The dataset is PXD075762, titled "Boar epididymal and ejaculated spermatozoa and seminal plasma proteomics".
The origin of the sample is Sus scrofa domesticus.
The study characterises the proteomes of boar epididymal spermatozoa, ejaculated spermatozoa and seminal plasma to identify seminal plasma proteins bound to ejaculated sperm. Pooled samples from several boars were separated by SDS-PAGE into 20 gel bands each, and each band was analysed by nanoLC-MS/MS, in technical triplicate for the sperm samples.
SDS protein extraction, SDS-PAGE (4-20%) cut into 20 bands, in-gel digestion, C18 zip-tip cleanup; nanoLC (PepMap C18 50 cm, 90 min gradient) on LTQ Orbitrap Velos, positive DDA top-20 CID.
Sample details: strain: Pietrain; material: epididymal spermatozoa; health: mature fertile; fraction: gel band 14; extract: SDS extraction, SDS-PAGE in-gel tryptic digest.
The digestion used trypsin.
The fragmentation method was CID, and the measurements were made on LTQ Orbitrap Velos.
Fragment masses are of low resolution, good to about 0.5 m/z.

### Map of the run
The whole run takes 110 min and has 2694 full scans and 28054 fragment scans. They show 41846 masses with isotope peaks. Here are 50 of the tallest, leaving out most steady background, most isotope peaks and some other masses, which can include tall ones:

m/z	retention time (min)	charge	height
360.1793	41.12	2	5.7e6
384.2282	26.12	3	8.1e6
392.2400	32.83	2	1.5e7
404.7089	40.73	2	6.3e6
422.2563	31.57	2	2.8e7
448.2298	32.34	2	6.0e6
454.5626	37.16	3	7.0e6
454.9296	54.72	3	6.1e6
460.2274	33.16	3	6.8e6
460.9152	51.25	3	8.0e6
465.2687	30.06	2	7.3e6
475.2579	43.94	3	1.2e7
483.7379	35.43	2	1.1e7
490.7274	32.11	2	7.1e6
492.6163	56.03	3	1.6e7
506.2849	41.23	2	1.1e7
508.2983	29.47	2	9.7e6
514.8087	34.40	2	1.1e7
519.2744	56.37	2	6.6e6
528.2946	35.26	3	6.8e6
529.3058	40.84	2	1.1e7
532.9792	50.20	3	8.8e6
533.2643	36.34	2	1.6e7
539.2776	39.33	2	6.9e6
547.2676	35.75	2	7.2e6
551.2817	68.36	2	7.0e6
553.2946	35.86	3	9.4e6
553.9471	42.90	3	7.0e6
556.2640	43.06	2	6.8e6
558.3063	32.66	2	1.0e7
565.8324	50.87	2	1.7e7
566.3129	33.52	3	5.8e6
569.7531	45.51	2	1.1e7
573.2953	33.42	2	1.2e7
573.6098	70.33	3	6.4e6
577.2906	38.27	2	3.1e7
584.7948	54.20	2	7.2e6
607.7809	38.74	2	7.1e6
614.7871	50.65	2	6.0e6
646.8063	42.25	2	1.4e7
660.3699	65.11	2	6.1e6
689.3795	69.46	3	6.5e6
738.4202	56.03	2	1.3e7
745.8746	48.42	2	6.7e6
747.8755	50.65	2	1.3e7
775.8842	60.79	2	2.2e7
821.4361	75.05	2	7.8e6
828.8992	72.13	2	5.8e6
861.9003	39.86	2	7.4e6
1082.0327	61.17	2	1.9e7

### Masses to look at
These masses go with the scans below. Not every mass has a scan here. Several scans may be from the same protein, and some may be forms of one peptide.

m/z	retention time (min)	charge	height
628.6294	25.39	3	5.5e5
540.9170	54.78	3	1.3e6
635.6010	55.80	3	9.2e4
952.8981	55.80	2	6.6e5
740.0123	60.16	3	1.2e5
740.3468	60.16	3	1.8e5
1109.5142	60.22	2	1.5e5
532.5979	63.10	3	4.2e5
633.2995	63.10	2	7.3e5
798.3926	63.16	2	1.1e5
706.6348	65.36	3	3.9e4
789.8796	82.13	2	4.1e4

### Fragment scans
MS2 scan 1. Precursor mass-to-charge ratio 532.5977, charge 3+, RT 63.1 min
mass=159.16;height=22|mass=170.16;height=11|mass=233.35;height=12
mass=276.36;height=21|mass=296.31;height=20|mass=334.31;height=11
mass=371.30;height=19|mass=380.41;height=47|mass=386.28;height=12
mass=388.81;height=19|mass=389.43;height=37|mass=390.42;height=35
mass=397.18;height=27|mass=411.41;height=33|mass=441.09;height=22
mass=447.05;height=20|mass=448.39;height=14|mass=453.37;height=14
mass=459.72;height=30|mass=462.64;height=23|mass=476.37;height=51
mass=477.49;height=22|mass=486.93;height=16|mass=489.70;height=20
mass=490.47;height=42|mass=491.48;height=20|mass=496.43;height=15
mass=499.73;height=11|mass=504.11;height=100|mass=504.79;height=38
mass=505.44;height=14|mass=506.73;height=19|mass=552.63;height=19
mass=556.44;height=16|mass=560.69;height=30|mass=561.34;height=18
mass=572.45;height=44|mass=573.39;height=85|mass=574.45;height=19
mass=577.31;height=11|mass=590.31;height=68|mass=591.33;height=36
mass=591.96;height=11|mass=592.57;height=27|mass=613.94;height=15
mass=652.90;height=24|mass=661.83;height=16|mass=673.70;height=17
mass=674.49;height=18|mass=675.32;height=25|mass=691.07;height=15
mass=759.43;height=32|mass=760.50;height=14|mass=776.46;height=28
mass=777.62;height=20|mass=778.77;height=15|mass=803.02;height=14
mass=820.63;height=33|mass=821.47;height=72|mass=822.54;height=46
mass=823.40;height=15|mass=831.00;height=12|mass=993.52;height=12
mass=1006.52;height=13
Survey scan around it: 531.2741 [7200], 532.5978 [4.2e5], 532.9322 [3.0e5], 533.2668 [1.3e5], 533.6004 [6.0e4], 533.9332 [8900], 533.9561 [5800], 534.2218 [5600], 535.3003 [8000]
Proposed sequence: C(cam)HLVYFWNSLTR (confidence 99%)
Protein: NTR domain-containing protein (LOC110261265, A0A8D1C775)
Fragment assignments: 504.11 = b_7 2+; 590.31 = y_5; 476.37 = y_4; 389.43 = y_3; 820.63 = b_6; 776.46 = y_6; 462.64 = y_7 2+; 159.16 = imm W; 477.49 = y_4 13C; 276.36 = y_2; 388.81 = y_6 2+; 371.30 = y_3-H2O; 1006.52 = b_7

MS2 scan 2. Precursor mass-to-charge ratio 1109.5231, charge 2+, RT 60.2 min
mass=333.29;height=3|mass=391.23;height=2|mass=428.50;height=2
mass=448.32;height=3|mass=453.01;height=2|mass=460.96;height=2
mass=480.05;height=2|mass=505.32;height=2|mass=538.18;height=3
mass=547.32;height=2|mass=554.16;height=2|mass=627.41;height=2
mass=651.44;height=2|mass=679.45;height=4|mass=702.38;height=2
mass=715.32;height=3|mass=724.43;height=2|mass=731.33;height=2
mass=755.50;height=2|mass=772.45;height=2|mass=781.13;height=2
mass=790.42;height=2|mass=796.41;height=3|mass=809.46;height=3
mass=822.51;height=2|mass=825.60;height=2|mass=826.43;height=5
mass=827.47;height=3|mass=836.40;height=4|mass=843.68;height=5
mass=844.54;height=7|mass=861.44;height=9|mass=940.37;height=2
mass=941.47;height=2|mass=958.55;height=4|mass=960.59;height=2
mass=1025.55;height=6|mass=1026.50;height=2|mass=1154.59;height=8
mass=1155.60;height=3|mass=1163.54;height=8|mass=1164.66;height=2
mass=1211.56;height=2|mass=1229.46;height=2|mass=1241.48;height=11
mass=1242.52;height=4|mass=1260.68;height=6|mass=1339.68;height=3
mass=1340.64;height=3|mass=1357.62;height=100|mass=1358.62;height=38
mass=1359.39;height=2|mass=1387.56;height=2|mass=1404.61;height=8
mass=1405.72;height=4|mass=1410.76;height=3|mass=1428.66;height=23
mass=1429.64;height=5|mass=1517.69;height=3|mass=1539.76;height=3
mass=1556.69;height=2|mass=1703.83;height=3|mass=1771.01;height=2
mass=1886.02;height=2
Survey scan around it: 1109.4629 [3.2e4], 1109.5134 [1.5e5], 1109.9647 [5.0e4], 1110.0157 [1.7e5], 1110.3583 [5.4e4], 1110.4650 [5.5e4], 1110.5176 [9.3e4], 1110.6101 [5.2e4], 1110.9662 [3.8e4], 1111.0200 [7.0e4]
Proposed sequence: LNEASFQAPPGGNVC(cam)EVDWK (confidence 90%)
Protein: Synaptophysin like 1 (SYPL1, A0A8W4FCL5)
Fragment assignments: 1357.62 = y_12; 1358.62 = y_12 13C; 1428.66 = y_13; 861.44 = b_8; 1163.54 = y_10; 844.54 = b_8-NH3; 1260.68 = y_11; 1429.64 = y_13 13C; 958.55 = b_9; 679.45 = y_12 2+; 836.40 = y_6; 1339.68 = y_12-H2O; 448.32 = y_3; 1539.76 = y_14-NH3; 333.29 = y_2; 1703.83 = y_15; 1410.76 = y_13-H2O; 772.45 = b_7-H2O; 1164.66 = y_10 13C; 940.37 = b_9-H2O; 1771.01 = b_17; 1886.02 = b_18; 547.32 = y_4; 790.42 = b_7

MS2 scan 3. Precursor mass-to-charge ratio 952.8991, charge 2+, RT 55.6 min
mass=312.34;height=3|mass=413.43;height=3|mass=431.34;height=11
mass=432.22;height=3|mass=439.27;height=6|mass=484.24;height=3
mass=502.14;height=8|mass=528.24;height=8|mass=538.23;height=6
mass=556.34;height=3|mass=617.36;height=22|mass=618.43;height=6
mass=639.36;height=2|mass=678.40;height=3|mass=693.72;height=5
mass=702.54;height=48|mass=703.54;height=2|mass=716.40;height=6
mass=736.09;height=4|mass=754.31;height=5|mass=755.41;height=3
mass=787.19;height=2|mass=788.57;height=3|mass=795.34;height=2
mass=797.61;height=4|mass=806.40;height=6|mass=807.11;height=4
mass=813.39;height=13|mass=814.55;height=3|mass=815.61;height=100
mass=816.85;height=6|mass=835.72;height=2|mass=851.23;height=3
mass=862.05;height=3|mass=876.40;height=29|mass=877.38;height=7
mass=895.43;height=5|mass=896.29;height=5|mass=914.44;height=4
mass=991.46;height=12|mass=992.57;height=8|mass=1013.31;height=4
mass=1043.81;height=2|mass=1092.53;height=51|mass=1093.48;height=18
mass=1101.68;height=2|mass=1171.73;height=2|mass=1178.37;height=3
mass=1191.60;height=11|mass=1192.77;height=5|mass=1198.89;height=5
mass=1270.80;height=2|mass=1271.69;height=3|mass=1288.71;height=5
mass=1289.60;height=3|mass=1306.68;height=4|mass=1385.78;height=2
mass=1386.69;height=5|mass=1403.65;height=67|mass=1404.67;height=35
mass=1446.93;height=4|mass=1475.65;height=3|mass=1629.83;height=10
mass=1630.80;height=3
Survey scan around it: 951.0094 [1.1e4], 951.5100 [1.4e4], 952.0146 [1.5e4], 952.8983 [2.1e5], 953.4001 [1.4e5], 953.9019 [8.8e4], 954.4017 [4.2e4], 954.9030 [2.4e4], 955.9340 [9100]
Proposed sequence: DC(cam)PEPDVTDC(cam)VWQQR (confidence 99%)
Protein: NTR domain-containing protein (LOC110261265, A0A8D1C775)
Fragment assignments: 815.61 = y_13 2+; 1403.65 = y_11; 1092.53 = y_8; 702.54 = y_11 2+; 1404.67 = y_11 13C; 876.40 = y_6; 617.36 = y_4; 1093.48 = y_8 13C; 813.39 = b_7; 991.46 = y_7; 1191.60 = y_9; 431.34 = y_3; 1629.83 = y_13; 502.14 = b_4; 992.57 = y_7 13C; 877.38 = y_6 13C; 716.40 = y_5; 618.43 = y_4 13C; 895.43 = y_14 2+; 1386.69 = y_11-NH3; 1192.77 = y_9 13C; 914.44 = b_8; 1306.68 = y_10; 814.55 = b_7 13C; 484.24 = b_4-H2O; 1630.80 = y_13 13C; 432.22 = y_3 13C; 795.34 = b_7-H2O; 1385.78 = y_11-H2O

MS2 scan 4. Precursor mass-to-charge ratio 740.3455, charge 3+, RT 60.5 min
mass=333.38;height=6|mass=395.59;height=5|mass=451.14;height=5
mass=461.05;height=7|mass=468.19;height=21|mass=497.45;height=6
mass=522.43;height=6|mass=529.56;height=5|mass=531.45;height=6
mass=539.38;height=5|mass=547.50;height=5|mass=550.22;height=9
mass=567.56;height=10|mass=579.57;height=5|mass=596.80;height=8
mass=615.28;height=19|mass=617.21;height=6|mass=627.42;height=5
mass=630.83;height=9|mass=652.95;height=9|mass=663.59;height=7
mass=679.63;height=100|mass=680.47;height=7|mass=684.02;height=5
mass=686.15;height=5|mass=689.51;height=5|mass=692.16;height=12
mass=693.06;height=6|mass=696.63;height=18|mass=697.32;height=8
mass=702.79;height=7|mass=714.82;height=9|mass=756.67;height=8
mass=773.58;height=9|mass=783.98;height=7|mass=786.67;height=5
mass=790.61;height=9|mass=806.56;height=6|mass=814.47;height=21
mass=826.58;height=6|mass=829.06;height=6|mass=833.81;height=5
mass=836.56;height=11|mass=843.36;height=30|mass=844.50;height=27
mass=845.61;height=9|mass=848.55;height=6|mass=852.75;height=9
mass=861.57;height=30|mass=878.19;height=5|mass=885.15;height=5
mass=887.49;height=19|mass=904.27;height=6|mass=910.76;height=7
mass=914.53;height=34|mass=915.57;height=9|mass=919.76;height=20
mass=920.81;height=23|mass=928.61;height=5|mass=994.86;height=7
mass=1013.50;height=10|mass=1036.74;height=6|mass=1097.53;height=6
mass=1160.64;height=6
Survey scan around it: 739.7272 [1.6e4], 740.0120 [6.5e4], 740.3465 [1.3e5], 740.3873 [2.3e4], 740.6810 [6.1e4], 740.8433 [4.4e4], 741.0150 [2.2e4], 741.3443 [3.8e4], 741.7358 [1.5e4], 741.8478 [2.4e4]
Proposed sequence: LNEASFQAPPGGNVC(cam)EVDWK isolated at M+1 (confidence 90%)
Protein: Synaptophysin like 1 (SYPL1, A0A8W4FCL5)
Fragment assignments: 679.63 = y_12 2+; 843.36 = b_8-H2O or y_15-H2O 2+; 861.57 = b_8; 692.16 = b_14 2+; 836.56 = y_6; 714.82 = y_13 2+; 773.58 = b_7-NH3; 630.83 = y_11 2+; 790.61 = b_7; 852.75 = y_15 2+; 333.38 = y_2; 497.45 = b_5-H2O; 1036.74 = b_19 2+; 547.50 = y_4

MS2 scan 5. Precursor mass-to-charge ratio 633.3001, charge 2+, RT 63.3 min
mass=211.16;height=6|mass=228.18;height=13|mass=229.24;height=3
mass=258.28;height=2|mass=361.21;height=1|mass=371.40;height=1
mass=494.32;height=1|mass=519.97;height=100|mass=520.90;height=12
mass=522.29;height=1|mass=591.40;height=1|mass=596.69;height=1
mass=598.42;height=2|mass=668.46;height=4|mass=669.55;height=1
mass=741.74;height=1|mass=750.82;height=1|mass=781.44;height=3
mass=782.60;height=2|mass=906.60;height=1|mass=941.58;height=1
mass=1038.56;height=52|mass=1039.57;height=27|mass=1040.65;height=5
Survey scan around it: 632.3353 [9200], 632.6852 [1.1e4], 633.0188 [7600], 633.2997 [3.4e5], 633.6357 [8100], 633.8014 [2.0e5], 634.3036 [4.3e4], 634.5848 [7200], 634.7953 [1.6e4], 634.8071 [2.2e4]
Proposed sequence: VQPC(cam)LFC(cam)WR (confidence 99%)
Protein: NTR domain-containing protein (LOC110261265, A0A8D1C775)
Fragment assignments: 519.97 = y_7 2+; 1038.56 = y_7; 1039.57 = y_7 13C; 228.18 = b_2; 211.16 = b_2-NH3; 668.46 = y_4; 781.44 = y_5; 598.42 = b_5; 669.55 = y_4 13C

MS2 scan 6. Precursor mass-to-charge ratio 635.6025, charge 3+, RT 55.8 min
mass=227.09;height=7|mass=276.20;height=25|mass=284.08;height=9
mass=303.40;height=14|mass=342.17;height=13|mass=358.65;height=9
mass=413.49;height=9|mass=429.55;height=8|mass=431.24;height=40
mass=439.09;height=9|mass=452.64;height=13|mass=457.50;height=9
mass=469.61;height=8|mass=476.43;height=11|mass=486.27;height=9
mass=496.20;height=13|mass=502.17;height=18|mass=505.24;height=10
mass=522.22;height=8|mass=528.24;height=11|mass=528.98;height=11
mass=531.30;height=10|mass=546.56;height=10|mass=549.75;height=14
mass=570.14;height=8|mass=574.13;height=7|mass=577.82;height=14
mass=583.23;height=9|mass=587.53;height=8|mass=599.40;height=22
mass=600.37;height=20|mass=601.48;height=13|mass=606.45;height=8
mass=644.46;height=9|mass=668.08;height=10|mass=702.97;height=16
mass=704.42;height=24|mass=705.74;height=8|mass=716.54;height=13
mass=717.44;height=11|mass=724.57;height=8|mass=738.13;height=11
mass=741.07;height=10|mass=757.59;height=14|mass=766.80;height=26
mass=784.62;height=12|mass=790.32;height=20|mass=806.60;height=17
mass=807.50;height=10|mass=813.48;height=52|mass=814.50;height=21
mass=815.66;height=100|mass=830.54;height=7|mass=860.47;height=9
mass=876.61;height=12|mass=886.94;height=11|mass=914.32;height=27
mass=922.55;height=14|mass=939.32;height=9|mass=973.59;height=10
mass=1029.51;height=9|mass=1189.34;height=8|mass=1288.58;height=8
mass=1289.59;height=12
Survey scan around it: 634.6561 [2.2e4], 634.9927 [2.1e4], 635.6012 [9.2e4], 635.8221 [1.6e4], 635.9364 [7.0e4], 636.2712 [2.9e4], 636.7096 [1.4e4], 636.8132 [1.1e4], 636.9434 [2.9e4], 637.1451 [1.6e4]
Same neutral mass as scan 3, in a different charge state and at about the same time. Shared peaks include that scan's b_4, b_7, b_8, y_3, y_5, y_6 and y_13 2+.
Proposed sequence: DC(cam)PEPDVTDC(cam)VWQQR (confidence 99%)
Protein: NTR domain-containing protein (LOC110261265, A0A8D1C775)
Fragment assignments: 815.66 = y_13 2+; 813.48 = b_7; 431.24 = y_3; 914.32 = b_8; 276.20 = b_2; 599.40 = b_5 or y_4-H2O; 814.50 = b_7 13C; 502.17 = b_4; 303.40 = y_2; 716.54 = y_5; 876.61 = y_6; 738.13 = b_12 2+; 439.09 = y_6 2+; 1029.51 = b_9; 1288.58 = b_11; 587.53 = y_9-H2O 2+

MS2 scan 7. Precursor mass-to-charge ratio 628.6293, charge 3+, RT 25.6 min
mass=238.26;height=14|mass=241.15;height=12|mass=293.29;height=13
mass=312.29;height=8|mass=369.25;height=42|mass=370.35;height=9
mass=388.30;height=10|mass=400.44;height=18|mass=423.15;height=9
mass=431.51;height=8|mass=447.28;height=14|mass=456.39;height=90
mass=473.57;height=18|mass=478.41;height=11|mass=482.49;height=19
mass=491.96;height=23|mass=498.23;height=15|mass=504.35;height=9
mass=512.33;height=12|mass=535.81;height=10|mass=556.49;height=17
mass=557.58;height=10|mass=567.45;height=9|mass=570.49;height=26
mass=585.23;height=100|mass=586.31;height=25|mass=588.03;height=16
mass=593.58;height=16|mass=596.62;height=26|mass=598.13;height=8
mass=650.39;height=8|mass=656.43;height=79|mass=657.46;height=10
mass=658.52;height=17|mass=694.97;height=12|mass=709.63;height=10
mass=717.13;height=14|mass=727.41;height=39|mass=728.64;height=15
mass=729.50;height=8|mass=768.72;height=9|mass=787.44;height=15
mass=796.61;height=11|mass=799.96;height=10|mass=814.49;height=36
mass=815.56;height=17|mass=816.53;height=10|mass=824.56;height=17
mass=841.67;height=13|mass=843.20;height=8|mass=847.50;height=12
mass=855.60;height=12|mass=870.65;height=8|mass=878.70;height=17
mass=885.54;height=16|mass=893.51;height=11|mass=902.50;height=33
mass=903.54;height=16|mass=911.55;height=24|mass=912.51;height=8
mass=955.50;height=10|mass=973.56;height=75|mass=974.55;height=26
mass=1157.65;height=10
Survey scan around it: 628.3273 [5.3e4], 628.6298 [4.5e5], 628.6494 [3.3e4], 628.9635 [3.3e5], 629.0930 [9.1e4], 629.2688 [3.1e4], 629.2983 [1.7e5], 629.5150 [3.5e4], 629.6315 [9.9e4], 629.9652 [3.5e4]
Proposed sequence: unknown

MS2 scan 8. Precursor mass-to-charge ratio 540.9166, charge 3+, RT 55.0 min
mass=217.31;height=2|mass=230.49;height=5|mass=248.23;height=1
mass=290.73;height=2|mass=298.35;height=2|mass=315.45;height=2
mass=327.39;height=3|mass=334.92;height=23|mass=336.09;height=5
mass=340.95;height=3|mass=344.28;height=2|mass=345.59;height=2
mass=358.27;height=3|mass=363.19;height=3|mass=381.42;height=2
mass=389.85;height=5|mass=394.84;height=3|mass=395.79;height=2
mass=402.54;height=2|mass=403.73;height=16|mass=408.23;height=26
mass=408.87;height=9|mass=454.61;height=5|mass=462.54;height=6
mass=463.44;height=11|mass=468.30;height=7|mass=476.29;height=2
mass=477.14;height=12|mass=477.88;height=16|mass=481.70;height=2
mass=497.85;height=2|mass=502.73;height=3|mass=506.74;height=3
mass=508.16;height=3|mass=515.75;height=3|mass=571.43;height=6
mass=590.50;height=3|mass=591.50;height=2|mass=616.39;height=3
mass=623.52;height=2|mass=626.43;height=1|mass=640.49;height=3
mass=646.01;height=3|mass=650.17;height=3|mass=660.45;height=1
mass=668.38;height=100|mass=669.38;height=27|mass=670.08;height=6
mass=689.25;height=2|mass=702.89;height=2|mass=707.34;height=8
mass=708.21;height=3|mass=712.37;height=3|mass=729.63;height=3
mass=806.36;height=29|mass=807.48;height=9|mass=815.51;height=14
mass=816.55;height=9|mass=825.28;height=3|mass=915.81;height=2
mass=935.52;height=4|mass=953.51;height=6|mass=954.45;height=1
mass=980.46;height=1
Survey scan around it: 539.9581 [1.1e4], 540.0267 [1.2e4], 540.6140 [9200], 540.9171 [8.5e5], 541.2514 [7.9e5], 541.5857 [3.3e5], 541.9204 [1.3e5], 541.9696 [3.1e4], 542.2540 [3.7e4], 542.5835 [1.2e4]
Proposed sequence: not identified

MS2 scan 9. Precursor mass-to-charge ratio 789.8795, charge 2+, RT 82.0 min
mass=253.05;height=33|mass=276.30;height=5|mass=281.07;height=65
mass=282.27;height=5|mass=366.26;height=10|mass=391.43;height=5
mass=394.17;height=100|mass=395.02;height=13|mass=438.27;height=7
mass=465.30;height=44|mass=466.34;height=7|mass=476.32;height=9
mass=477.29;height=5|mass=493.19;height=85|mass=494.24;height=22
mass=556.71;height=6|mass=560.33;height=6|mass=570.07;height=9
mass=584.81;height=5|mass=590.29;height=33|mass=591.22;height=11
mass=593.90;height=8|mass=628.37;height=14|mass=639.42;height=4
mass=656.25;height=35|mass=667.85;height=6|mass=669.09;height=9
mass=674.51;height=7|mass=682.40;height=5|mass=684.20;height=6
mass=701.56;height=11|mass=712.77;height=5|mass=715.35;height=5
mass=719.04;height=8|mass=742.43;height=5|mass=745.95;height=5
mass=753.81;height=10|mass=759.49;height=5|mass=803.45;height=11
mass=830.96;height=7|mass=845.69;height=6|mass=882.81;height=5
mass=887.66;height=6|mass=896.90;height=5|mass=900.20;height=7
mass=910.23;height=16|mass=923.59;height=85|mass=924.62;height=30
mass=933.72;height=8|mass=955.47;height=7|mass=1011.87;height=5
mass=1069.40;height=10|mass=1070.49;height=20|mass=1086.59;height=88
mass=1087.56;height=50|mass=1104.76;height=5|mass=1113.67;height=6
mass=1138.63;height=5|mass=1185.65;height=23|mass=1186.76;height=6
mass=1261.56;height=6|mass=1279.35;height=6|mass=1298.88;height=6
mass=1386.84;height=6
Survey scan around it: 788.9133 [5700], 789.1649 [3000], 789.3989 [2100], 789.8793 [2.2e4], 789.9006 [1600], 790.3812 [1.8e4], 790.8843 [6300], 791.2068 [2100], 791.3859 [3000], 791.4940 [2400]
Relative to scan 1, this peptide measures about 17.03 Da lighter. The peaks in common include that scan's y_2, y_4 and y_5. Shifted by that mass: that scan's b_6 to 803.45.
Proposed sequence: C(pyrocam)HLVYFWNSLTR (confidence 75%); alternatively anything else (confidence 25%)
Protein: NTR domain-containing protein (LOC110261265, A0A8D1C775), if the peptide is right
Fragment assignments: 394.17 = b_3; 1086.59 = y_8; 493.19 = b_4; 923.59 = y_7; 281.07 = b_2; 1087.56 = y_8 13C; 465.30 = a_4; 656.25 = b_5; 253.05 = a_2; 590.29 = y_5; 924.62 = y_7 13C; 1185.65 = y_9; 494.24 = b_4 13C; 628.37 = a_5; 395.02 = b_3 13C; 591.22 = y_5 13C; 803.45 = b_6; 366.26 = a_3; 476.32 = y_4; 1186.76 = y_9 13C; 759.49 = y_6-NH3; 276.30 = y_2

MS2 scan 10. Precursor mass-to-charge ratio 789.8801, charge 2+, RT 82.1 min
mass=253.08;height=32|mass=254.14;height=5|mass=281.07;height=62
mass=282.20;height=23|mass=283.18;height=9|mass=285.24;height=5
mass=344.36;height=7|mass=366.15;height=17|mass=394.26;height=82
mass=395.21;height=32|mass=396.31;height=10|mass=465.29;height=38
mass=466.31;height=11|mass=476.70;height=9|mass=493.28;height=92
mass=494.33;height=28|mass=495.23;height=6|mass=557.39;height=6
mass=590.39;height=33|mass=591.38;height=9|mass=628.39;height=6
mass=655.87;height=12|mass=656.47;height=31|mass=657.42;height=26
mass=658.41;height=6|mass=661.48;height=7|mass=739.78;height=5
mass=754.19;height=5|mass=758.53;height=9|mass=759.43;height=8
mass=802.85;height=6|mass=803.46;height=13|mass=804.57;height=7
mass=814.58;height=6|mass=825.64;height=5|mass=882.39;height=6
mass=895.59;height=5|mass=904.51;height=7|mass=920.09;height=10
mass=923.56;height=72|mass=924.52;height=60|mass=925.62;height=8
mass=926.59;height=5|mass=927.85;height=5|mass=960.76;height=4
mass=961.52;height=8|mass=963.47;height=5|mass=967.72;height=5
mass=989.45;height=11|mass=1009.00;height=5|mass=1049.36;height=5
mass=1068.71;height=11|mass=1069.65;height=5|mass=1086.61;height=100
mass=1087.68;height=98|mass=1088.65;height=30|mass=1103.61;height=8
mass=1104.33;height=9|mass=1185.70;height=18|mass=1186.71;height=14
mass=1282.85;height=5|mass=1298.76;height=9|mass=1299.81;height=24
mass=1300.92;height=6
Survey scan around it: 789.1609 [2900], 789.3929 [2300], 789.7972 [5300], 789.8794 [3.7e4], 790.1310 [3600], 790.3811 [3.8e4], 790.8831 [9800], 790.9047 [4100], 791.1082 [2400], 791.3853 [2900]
Against scan 1, the neutral mass is about 17.03 Da lighter. Recurring here: that scan's y_5. Shifted by that mass: scan 1's b_6 to 803.46, b_7 to 989.45.
Proposed sequence: C(pyrocam)HLVYFWNSLTR (confidence 75%); alternatively anything else (confidence 25%)
Protein: NTR domain-containing protein (LOC110261265, A0A8D1C775), if the peptide is right
Fragment assignments: 1086.61 = y_8; 493.28 = b_4; 394.26 = b_3; 923.56 = y_7; 281.07 = b_2; 465.29 = a_4; 590.39 = y_5; 253.08 = a_2; 656.47 = b_5; 494.33 = b_4 13C; 1185.70 = y_9; 366.15 = a_3; 1186.71 = y_9 13C; 803.46 = b_6; 989.45 = b_7; 1298.76 = y_10; 591.38 = y_5 13C; 758.53 = y_6-H2O; 961.52 = a_7; 1103.61 = b_8; 804.57 = b_6 13C; 628.39 = a_5

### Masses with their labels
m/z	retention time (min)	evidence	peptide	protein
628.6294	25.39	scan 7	no label	-
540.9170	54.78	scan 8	no label	-
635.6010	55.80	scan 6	DC(cam)PEPDVTDC(cam)VWQQR	NTR domain-containing protein (A0A8D1C775)
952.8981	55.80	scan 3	DC(cam)PEPDVTDC(cam)VWQQR	NTR domain-containing protein (A0A8D1C775)
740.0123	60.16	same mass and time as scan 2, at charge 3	LNEASFQAPPGGNVC(cam)EVDWK	SYPL1
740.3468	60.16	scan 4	LNEASFQAPPGGNVC(cam)EVDWK isolated at M+1	SYPL1
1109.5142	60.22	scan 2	LNEASFQAPPGGNVC(cam)EVDWK	SYPL1
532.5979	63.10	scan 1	C(cam)HLVYFWNSLTR	NTR domain-containing protein (A0A8D1C775)
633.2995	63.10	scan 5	VQPC(cam)LFC(cam)WR	NTR domain-containing protein (A0A8D1C775)
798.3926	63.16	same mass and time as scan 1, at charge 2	C(cam)HLVYFWNSLTR	NTR domain-containing protein (A0A8D1C775)
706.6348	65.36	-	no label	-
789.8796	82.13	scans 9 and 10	C(pyrocam)HLVYFWNSLTR (uncertain)	NTR domain-containing protein (A0A8D1C775), if the peptide is right

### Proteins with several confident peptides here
- Scans 1, 3, 5 and 6: 3 peptides of NTR domain-containing protein (LOC110261265, A0A8D1C775). These scans cover residues 198-209 and 227-250 of its 302 residues. Scans 9 and 10 may belong here too.